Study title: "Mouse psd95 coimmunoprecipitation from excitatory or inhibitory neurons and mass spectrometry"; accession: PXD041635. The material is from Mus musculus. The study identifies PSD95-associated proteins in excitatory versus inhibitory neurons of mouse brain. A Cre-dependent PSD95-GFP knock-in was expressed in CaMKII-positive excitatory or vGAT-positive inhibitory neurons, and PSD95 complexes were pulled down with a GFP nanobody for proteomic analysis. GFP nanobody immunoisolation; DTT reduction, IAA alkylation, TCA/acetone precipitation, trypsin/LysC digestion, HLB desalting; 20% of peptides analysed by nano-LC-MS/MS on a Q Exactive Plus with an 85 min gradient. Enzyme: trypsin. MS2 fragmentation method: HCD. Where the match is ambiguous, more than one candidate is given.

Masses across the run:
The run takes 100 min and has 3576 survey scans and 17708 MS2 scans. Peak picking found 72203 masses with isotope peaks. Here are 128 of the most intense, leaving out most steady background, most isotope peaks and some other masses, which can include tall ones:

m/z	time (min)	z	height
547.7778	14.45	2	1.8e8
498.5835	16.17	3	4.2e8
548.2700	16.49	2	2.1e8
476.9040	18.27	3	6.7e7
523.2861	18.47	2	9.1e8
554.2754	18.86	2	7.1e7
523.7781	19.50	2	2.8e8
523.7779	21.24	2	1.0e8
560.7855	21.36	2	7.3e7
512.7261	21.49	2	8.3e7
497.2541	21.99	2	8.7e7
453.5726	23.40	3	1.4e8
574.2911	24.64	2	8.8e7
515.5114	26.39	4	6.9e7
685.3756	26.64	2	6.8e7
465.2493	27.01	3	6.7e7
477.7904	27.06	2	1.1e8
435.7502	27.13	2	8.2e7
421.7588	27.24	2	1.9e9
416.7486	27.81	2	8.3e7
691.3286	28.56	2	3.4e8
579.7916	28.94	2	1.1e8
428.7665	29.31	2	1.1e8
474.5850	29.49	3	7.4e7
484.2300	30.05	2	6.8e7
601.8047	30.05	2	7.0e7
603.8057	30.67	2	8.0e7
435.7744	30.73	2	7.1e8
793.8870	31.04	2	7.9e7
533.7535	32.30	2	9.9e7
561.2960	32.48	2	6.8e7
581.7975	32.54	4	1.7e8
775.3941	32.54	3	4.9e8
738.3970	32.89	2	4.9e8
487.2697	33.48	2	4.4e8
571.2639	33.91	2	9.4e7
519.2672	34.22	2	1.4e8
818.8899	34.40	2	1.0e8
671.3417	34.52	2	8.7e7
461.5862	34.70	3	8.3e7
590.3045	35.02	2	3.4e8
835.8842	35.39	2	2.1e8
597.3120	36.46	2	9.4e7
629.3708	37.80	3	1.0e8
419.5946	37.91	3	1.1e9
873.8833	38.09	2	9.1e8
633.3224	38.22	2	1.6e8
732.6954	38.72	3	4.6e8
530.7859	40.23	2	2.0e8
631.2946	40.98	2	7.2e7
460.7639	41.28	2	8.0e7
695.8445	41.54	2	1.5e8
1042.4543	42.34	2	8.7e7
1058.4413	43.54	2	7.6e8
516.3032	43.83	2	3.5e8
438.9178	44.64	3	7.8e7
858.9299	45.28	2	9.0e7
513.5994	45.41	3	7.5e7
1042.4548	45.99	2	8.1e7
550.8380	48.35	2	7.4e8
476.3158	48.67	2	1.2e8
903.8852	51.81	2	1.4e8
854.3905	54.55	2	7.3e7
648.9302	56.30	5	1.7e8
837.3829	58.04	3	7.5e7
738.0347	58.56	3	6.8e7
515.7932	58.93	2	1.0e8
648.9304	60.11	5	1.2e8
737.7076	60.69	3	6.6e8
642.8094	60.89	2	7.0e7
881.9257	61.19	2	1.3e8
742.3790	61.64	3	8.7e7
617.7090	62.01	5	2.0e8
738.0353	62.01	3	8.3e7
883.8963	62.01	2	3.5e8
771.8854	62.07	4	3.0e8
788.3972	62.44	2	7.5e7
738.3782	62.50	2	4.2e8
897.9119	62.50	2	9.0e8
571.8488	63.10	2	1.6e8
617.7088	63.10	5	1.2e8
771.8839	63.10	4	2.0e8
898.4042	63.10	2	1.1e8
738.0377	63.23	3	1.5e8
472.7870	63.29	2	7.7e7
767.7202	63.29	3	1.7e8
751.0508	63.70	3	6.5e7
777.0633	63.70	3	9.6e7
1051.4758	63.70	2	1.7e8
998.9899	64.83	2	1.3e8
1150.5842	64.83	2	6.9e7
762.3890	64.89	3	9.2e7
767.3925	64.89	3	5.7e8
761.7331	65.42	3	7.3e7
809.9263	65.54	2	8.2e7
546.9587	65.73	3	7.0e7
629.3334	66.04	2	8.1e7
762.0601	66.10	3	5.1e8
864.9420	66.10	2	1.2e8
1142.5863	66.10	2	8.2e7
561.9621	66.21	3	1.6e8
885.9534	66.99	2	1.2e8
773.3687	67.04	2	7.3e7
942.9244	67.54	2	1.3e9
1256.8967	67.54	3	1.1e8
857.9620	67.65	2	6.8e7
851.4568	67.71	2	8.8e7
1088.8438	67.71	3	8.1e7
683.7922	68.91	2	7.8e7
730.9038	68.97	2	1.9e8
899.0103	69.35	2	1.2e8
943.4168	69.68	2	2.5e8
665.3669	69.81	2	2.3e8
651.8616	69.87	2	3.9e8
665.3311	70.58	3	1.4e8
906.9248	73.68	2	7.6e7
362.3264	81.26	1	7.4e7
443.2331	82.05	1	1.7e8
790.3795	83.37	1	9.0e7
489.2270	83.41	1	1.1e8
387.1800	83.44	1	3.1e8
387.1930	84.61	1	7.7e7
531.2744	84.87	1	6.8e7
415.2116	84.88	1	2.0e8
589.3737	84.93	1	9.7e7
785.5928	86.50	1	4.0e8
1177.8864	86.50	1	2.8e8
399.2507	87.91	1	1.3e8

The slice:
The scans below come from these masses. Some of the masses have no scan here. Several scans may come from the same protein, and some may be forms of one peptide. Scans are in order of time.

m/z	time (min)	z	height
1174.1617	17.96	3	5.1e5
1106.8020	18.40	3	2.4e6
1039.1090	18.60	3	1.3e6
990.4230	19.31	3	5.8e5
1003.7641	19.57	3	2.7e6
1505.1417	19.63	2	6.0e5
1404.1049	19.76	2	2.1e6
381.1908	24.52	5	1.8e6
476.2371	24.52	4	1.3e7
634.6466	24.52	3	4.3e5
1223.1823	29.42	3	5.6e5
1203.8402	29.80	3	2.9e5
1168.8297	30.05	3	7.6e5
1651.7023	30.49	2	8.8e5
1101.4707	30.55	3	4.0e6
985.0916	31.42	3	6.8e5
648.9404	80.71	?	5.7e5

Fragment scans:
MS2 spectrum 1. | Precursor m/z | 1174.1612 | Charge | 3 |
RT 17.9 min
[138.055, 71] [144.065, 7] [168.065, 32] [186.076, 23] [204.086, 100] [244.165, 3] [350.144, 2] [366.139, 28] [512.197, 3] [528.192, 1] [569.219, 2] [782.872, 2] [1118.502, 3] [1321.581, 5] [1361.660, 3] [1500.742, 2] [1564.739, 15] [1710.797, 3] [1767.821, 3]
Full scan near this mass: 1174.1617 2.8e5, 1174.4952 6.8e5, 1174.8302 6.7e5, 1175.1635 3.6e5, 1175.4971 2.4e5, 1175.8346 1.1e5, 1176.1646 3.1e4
Labelled peaks: none
Possible sequences: not identified

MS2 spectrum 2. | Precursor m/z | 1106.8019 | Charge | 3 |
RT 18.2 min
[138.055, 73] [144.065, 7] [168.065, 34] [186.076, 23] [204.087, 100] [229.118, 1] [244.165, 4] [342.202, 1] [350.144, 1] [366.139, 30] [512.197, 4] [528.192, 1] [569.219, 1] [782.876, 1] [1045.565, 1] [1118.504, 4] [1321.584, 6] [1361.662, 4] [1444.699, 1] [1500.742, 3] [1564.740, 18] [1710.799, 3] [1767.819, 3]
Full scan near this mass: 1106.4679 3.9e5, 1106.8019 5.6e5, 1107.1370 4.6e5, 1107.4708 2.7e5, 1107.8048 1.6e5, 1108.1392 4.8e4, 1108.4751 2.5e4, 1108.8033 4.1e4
Labelled peaks:
y2 +PK	244.17
b2 +VE	229.12
b3 +L	342.20
b10	1118.50
HexNAc fragment oxonium	138.06
HexNAc fragment oxonium	144.07
HexNAc-2H2O oxonium	168.07
HexNAc-H2O oxonium	186.08
HexNAc oxonium	204.09
HexHexNAc oxonium	366.14
HexHexNAcFuc oxonium	512.20
Hex2HexNAc oxonium	528.19
Y1²⁺	782.88
Y0	1361.66
Y1	1564.74
Y1+Fuc	1710.80
Y2	1767.82
Possible sequences:
1. VELVAM(+15.99)NETDPK with an N-glycan of about 1956 Da, composition not settled, taking the precursor as the M+1 isotope peak, strong
Protein: Glutamate receptor ionotropic, NMDA 2B (Grin2b, Q01097)

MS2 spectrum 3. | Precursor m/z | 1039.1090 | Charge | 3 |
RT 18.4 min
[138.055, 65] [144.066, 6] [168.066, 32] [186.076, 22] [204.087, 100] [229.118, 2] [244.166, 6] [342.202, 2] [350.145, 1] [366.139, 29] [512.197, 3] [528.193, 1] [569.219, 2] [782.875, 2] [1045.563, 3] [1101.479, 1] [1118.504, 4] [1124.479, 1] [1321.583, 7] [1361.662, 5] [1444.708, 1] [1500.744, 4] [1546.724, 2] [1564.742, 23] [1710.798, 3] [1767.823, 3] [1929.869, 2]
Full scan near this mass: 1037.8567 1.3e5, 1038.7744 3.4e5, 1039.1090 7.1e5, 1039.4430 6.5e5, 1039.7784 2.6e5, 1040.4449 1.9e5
Labelled peaks:
y2 +PK	244.17
b2 +VE	229.12
b3 +L	342.20
b10	1118.50
b10-NH3	1101.48
HexNAc fragment oxonium	138.06
HexNAc fragment oxonium	144.07
HexNAc-2H2O oxonium	168.07
HexNAc-H2O oxonium	186.08
HexNAc oxonium	204.09
HexHexNAc oxonium	366.14
HexHexNAcFuc oxonium	512.20
Hex2HexNAc oxonium	528.19
Y1²⁺	782.88
Y0	1361.66
Y1	1564.74
Y1+Fuc	1710.80
Y2	1767.82
Y3	1929.87
Possible sequences:
1. VELVAM(+15.99)NETDPK, glycosylated (about 1753 Da of glycan, composition uncertain), taking the precursor as the M+1 isotope peak, strong
Protein: Glutamate receptor ionotropic, NMDA 2B (Grin2b, Q01097)

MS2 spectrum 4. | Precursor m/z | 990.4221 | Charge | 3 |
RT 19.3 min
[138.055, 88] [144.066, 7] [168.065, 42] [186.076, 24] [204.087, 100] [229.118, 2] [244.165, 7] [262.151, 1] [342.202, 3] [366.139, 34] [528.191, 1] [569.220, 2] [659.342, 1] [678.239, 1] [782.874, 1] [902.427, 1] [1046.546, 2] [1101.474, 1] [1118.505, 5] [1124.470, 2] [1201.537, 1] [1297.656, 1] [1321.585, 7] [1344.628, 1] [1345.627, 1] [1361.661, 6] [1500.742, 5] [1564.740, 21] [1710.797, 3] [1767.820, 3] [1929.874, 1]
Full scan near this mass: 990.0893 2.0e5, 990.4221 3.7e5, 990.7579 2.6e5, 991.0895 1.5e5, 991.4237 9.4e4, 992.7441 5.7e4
Labelled peaks:
y2 +PK	244.17
b2 +VE	229.12
b3 +L	342.20
b6 +VAM(+15.99)	659.34
b8 +NE	902.43
b10 +TD	1118.51
b10-NH3	1101.47
HexNAc fragment oxonium	138.06
HexNAc fragment oxonium	144.07
HexNAc-2H2O oxonium	168.07
HexNAc-H2O oxonium	186.08
HexNAc oxonium	204.09
HexHexNAc oxonium	366.14
Hex2HexNAc oxonium	528.19
Y1²⁺	782.87
Y0	1361.66
Y1	1564.74
Y1+Fuc	1710.80
Y2	1767.82
Y3	1929.87
Possible sequences:
1. VELVAM(+15.99)N(+1606.59)ETDPK as its M+1 isotope, strong
Protein: Glutamate receptor ionotropic, NMDA 2B (Grin2b, Q01097)

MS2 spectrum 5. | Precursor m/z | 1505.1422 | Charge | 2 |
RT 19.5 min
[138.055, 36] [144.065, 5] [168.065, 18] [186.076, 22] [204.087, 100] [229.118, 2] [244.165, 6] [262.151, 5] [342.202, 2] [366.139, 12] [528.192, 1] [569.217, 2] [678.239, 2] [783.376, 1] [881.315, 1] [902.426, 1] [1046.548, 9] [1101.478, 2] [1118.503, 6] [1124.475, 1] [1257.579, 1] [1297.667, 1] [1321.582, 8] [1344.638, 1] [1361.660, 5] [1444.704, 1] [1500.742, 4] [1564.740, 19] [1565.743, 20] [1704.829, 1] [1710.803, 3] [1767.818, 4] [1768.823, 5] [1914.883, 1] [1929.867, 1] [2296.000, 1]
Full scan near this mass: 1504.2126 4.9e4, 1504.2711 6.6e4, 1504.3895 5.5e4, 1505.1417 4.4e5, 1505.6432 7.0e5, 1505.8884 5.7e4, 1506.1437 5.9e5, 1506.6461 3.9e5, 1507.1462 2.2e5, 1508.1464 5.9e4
Labelled peaks:
y2 +PK	244.17
b2 +VE	229.12
b3 +L	342.20
b8	902.43
b10 +TD	1118.50
b10-NH3	1101.48
HexNAc fragment oxonium	138.06
HexNAc fragment oxonium	144.07
HexNAc-2H2O oxonium	168.07
HexNAc-H2O oxonium	186.08
HexNAc oxonium	204.09
HexHexNAc oxonium	366.14
Hex2HexNAc oxonium	528.19
Y0	1361.66
Y1	1564.74
Y1+Fuc	1710.80
Y2	1767.82
Y3	1929.87
Y1+i	1565.74
Y2+i	1768.82
Possible sequences:
1. VELVAM(+15.99)N(+1647.61)ETDPK, strong
Protein: Glutamate receptor ionotropic, NMDA 2B (Grin2b, Q01097)

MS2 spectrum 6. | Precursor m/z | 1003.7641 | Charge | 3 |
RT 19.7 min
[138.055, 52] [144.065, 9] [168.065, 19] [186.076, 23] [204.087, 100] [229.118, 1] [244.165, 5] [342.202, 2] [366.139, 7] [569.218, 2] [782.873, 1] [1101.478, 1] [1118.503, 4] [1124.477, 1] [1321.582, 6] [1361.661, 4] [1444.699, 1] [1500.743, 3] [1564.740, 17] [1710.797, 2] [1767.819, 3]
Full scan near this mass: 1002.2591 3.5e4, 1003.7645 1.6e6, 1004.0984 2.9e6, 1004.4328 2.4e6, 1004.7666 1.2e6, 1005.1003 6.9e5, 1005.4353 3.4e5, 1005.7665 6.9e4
Labelled peaks:
y2 +PK	244.17
b2 +VE	229.12
b3 +L	342.20
b10	1118.50
b10-NH3	1101.48
HexNAc fragment oxonium	138.06
HexNAc fragment oxonium	144.07
HexNAc-2H2O oxonium	168.07
HexNAc-H2O oxonium	186.08
HexNAc oxonium	204.09
HexHexNAc oxonium	366.14
Y1²⁺	782.87
Y0	1361.66
Y1	1564.74
Y1+Fuc	1710.80
Y2	1767.82
Possible sequences:
1. VELVAM(+15.99)N(+1647.61)ETDPK, strong
Protein: Glutamate receptor ionotropic, NMDA 2B (Grin2b, Q01097)

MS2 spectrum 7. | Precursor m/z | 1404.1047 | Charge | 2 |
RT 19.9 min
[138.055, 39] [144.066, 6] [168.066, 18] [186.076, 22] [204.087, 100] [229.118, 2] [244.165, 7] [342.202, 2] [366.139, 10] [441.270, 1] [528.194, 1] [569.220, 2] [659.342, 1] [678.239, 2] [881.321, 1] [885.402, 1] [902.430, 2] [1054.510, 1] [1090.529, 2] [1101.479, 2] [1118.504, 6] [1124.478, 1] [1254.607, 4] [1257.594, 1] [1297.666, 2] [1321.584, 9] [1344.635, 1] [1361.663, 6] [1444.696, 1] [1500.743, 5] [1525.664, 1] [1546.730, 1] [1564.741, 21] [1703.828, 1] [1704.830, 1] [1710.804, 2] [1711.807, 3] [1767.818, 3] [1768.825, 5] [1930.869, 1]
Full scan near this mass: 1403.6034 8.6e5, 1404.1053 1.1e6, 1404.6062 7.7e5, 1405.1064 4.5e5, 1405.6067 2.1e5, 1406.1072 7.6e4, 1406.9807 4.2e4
Labelled peaks:
y2 +PK	244.17
b2 +VE	229.12
b3 +L	342.20
b4 +V	441.27
b6 +AM(+15.99)	659.34
b8 +NE	902.43
b10 +TD	1118.50
b8-NH3	885.40
b10-CH4SO	1054.51
b10-NH3	1101.48
HexNAc fragment oxonium	138.06
HexNAc fragment oxonium	144.07
HexNAc-2H2O oxonium	168.07
HexNAc-H2O oxonium	186.08
HexNAc oxonium	204.09
HexHexNAc oxonium	366.14
Hex2HexNAc oxonium	528.19
Y0	1361.66
Y1	1564.74
Y1+Fuc	1710.80
Y2	1767.82
Y1+Fuc+i	1711.81
Y2+i	1768.83
Possible sequences:
1. VELVAM(+15.99)N(+1444.53)ETDPK as its M+1 isotope, strong
Protein: Glutamate receptor ionotropic, NMDA 2B (Grin2b, Q01097)

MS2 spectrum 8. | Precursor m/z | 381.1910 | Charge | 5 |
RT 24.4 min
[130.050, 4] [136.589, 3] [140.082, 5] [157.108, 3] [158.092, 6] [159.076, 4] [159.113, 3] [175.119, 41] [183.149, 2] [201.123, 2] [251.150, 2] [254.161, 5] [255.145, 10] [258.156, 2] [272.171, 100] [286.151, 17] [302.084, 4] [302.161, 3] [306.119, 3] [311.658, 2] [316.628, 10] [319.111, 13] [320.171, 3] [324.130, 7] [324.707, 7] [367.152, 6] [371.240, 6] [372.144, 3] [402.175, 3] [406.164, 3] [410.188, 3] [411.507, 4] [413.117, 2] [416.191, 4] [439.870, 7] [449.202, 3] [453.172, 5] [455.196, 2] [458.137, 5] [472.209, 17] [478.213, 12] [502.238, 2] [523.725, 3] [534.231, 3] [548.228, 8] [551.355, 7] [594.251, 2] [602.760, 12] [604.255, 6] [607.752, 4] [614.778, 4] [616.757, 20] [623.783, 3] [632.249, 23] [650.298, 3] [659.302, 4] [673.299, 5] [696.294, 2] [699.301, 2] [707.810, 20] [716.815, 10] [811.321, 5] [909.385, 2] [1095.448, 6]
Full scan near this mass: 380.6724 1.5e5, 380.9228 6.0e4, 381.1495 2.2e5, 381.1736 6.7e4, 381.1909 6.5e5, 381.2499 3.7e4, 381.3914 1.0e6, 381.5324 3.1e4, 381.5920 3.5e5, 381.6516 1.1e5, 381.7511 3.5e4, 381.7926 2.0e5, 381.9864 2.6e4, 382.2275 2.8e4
Labelled peaks:
y1 +R	175.12
y2 +P	272.17
y2²⁺	136.59
y3 +V	371.24
b3 +DAH	324.13
b4 +E	453.17
b6 +KD	696.29
b7 +D	811.32
b7²⁺	406.16
b9 +FH	1095.45
b9²⁺	548.23
b10²⁺ +H	616.76
b10³⁺	411.51
b11²⁺ +L	673.30
b11³⁺	449.20
b12²⁺ +S	716.82
b12³⁺	478.21
y1-H2O	157.11
y1-NH3	158.09
y2-H2O	254.16
y2-NH3	255.15
b3-H2O	306.12
b10-H2O²⁺	607.75
b12-H2O²⁺	707.81
a2	159.08
int LS	201.12
int HL	251.15
Possible sequences:
1. DAHEKDDFHHLSVVPR, very strong
Protein: Glutamate receptor ionotropic, NMDA 2B (Grin2b, Q01097)

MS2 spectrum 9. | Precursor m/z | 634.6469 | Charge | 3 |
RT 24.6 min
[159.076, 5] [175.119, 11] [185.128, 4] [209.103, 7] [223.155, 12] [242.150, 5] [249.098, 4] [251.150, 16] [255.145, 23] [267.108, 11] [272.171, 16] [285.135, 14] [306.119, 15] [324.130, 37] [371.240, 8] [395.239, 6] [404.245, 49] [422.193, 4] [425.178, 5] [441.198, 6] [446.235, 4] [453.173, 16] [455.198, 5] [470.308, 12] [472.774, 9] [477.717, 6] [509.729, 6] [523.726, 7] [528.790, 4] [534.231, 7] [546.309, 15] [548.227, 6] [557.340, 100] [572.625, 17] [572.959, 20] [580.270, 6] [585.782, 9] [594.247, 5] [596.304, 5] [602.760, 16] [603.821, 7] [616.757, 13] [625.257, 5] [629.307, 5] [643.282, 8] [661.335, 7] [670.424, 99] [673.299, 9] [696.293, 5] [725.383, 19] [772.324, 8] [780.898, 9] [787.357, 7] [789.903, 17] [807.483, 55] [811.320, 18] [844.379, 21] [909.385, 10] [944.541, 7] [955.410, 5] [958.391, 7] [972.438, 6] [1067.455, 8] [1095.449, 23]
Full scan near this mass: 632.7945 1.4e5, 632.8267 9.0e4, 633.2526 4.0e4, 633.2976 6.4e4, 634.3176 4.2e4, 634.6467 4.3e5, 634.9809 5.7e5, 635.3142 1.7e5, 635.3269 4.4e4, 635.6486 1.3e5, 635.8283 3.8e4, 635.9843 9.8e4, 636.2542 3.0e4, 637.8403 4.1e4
The same neutral mass as scan 8, at another charge and at about the same time. Shared peaks include that scan's b7, b9, b9²⁺, b10²⁺, b11²⁺, y1, y2 and y3.
Labelled peaks:
y1 +R	175.12
y2 +P	272.17
y3 +V	371.24
y4 +V	470.31
y5 +S	557.34
y6 +L	670.42
y7 +H	807.48
y7²⁺	404.25
y8 +H	944.54
y8²⁺	472.77
y9²⁺ +F	546.31
y10²⁺ +D	603.82
y11²⁺ +D	661.34
y12²⁺ +K	725.38
y13²⁺ +E	789.90
y14³⁺ +H	572.63
y15³⁺ +A	596.30
b3 +DAH	324.13
b4 +E	453.17
b6 +KD	696.29
b7 +D	811.32
b8 +F	958.39
b9 +H	1095.45
b9²⁺	548.23
b10²⁺ +H	616.76
b11²⁺ +L	673.30
y2-NH3	255.15
y7-H2O²⁺	395.24
y13-H2O²⁺	780.90
b3-H2O	306.12
a2	159.08
a4	425.18
a9	1067.46
int AH	209.10
int HL-CO	223.16
int HE-H2O	249.10
int HL	251.15
int HE	267.11
int FH	285.14
int FHH	422.19
y14³⁺+i	572.96
Possible sequences:
1. DAHEKDDFHHLSVVPR, very strong
Protein: Glutamate receptor ionotropic, NMDA 2B (Grin2b, Q01097)
Probable co-eluting peptide: LAIQGPEDSPSR/2 at m/z 635.33, with b2 185.13, y4 446.24, y7 787.36, y8 844.38, y9 972.44

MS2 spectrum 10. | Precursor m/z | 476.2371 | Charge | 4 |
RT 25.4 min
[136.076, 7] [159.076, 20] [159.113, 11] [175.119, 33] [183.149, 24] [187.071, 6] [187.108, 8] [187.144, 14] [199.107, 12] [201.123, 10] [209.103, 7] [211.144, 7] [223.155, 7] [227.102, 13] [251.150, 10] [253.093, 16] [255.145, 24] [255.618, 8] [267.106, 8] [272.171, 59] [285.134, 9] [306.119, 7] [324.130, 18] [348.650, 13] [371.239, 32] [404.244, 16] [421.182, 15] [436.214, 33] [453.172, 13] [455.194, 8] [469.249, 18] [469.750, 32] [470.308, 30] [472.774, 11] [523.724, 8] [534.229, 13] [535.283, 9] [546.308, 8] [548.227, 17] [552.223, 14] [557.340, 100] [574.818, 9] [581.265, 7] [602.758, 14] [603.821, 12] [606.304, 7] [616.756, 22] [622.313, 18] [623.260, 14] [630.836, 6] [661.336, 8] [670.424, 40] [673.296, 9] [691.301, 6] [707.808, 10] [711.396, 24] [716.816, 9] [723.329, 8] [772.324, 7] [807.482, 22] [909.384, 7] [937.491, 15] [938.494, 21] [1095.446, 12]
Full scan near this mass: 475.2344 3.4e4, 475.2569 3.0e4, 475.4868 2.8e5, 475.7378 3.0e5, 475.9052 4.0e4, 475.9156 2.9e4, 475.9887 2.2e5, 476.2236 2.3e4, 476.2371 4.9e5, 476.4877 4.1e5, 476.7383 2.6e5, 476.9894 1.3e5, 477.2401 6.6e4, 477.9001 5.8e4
The same neutral mass as scan 9, at another charge. Shared peaks include scan 9's y5, y6, y7, y7²⁺, y8²⁺, y9²⁺, y10²⁺ and y11²⁺.
Labelled peaks:
y1 +R	175.12
y2 +P	272.17
y3 +V	371.24
y4 +V	470.31
y5 +S	557.34
y6 +L	670.42
y7 +H	807.48
y7²⁺	404.24
y8²⁺ +H	472.77
y9²⁺ +F	546.31
y10²⁺ +D	603.82
y11²⁺ +D	661.34
b2 +DA	187.07
b3 +H	324.13
b4 +E	453.17
b5 +K	581.27
b6²⁺ +D	348.65
b9 +DFH	1095.45
b9²⁺	548.23
b10²⁺ +H	616.76
b11²⁺ +L	673.30
b12²⁺ +S	716.82
y2-NH3	255.15
b3-H2O	306.12
b12-H2O²⁺	707.81
a2	159.08
int SV-CO	159.11
int SV	187.11
int LS	201.12
int AH	209.10
int HL-CO	223.16
int HL	251.15
int HE	267.11
int FH	285.13
Possible sequences:
1. DAHEKDDFHHLSVVPR, very strong
Protein: Glutamate receptor ionotropic, NMDA 2B (Grin2b, Q01097)

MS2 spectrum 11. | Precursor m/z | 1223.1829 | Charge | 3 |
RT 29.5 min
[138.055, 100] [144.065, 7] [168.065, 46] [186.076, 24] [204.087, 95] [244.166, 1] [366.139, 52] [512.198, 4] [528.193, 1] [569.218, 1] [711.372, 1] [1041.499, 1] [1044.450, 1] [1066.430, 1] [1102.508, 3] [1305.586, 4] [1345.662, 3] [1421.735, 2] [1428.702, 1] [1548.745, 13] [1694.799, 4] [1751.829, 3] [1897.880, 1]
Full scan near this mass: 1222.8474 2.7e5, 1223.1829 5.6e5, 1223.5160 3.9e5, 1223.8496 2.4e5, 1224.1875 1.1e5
Labelled peaks: none
Possible sequences: not identified

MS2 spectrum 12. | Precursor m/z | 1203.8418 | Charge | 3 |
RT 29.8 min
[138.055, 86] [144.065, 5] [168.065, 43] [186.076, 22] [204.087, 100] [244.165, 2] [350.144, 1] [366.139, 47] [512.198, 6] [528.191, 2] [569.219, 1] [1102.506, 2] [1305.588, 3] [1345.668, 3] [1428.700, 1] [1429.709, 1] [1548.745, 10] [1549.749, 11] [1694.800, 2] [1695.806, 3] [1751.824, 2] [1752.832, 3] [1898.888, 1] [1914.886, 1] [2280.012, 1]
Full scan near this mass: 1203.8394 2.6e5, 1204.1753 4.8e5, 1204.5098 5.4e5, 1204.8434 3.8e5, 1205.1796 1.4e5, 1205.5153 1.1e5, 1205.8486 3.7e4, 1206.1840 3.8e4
Labelled peaks: none
Possible sequences: unassigned

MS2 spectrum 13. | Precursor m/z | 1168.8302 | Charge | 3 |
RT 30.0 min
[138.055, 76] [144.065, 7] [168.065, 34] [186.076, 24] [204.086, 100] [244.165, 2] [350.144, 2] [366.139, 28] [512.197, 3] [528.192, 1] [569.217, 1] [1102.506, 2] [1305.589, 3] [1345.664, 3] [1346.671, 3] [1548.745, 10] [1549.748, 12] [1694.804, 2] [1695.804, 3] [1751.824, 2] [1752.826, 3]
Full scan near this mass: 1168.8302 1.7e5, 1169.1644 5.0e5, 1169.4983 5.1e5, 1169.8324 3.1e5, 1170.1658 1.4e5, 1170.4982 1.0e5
Labelled peaks: none
Possible sequences: no peptide assigned

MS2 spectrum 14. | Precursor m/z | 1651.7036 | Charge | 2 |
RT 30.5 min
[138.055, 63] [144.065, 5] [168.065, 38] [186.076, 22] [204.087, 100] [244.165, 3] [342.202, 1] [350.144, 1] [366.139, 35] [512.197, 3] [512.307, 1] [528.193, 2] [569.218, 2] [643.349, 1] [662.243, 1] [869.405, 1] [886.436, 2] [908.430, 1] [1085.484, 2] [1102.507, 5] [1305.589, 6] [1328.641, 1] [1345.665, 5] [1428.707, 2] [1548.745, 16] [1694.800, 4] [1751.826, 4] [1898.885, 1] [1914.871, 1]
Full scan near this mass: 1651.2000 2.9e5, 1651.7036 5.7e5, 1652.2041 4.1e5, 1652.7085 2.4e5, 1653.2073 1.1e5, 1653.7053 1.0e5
Labelled peaks:
y2 +PK	244.17
b3 +VEL	342.20
b5 +VA	512.31
b6 +M	643.35
b8 +NE	886.44
b10 +TD	1102.51
b8-NH3	869.41
b10-NH3	1085.48
HexNAc fragment oxonium	138.06
HexNAc fragment oxonium	144.07
HexNAc-2H2O oxonium	168.07
HexNAc-H2O oxonium	186.08
HexNAc oxonium	204.09
HexHexNAc oxonium	366.14
HexHexNAcFuc oxonium	512.20
Hex2HexNAc oxonium	528.19
Y0	1345.67
Y1	1548.75
Y1+Fuc	1694.80
Y2	1751.83
Possible sequences:
1. VELVAMNETDPK, glycosylated (about 1956 Da of glycan, composition uncertain), taking the precursor as the M+1 isotope peak, strong
Protein: Glutamate receptor ionotropic, NMDA 2B (Grin2b, Q01097)

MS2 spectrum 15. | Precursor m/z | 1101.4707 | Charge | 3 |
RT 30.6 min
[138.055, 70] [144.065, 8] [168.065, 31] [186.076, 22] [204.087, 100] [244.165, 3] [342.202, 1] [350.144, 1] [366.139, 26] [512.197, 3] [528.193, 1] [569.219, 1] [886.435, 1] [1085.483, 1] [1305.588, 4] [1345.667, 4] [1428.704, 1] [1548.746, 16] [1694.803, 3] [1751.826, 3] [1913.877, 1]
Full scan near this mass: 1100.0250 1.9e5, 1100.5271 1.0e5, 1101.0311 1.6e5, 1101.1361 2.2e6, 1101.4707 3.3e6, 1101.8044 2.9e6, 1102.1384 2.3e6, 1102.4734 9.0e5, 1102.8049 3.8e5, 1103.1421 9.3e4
Labelled peaks:
y2 +PK	244.17
b3 +VEL	342.20
b8	886.44
b10-NH3	1085.48
HexNAc fragment oxonium	138.06
HexNAc fragment oxonium	144.07
HexNAc-2H2O oxonium	168.07
HexNAc-H2O oxonium	186.08
HexNAc oxonium	204.09
HexHexNAc oxonium	366.14
HexHexNAcFuc oxonium	512.20
Hex2HexNAc oxonium	528.19
Y0	1345.67
Y1	1548.75
Y1+Fuc	1694.80
Y2	1751.83
Y3	1913.88
Possible sequences:
1. VELVAMNETDPK plus an N-glycan near 1956 Da; its composition is open, taking the precursor as the M+1 isotope peak, strong
Protein: Glutamate receptor ionotropic, NMDA 2B (Grin2b, Q01097)

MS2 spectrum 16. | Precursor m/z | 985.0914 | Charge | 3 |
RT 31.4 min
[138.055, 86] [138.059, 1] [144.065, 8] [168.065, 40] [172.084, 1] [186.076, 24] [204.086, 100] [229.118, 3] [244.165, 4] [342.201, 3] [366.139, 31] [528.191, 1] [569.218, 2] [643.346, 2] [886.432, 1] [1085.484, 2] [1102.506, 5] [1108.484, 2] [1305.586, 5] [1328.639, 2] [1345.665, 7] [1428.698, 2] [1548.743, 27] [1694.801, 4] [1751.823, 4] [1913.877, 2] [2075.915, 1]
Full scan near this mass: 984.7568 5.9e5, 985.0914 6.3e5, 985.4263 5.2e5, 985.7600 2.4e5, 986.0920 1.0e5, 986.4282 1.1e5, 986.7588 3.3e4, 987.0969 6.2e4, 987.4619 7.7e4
Labelled peaks:
y2 +PK	244.17
b2 +VE	229.12
b3 +L	342.20
b6 +VAM	643.35
b8 +NE	886.43
b10 +TD	1102.51
b10-NH3	1085.48
HexNAc fragment oxonium	138.06
HexNAc fragment oxonium	144.07
HexNAc-2H2O oxonium	168.07
HexNAc-H2O oxonium	186.08
HexNAc oxonium	204.09
HexHexNAc oxonium	366.14
Hex2HexNAc oxonium	528.19
Y0	1345.67
Y1	1548.74
Y1+Fuc	1694.80
Y2	1751.82
Y3	1913.88
Y4	2075.92
Possible sequences:
1. VELVAMN(+1606.59)ETDPK as its M+1 isotope, strong
Protein: Glutamate receptor ionotropic, NMDA 2B (Grin2b, Q01097)

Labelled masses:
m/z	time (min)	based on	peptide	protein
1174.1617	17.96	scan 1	not assigned	-
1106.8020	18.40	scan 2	VELVAM(+15.99)NETDPK carrying about 1956 Da of N-glycan of unsettled composition, taking the precursor as the M+1 isotope peak	Grin2b
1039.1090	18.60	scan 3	VELVAM(+15.99)NETDPK carrying about 1753 Da of N-glycan of unsettled composition, taking the precursor as the M+1 isotope peak	Grin2b
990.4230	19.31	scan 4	VELVAM(+15.99)N(+1606.59)ETDPK as its M+1 isotope	Grin2b
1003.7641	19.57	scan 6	VELVAM(+15.99)N(+1647.61)ETDPK	Grin2b
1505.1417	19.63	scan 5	VELVAM(+15.99)N(+1647.61)ETDPK	Grin2b
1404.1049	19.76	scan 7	VELVAM(+15.99)N(+1444.53)ETDPK as its M+1 isotope	Grin2b
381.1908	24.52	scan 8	DAHEKDDFHHLSVVPR	Grin2b
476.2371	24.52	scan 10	DAHEKDDFHHLSVVPR	Grin2b
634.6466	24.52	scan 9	DAHEKDDFHHLSVVPR	Grin2b
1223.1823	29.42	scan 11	not assigned	-
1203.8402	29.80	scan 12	not assigned	-
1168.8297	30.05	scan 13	not assigned	-
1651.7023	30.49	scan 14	VELVAMNETDPK with an N-glycan of about 1956 Da, composition not settled, taking the precursor as the M+1 isotope peak	Grin2b
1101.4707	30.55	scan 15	VELVAMNETDPK, glycosylated (about 1956 Da of glycan, composition uncertain), taking the precursor as the M+1 isotope peak	Grin2b
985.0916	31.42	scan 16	VELVAMN(+1606.59)ETDPK as its M+1 isotope	Grin2b
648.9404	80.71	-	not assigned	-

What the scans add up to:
- Scans 2, 3, 4, 5, 6, 7, 8, 9, 10, 14, 15 and 16: 2 peptides of Glutamate receptor ionotropic, NMDA 2B (Grin2b, Q01097). These scans cover residues 52-79 of its 1482 residues.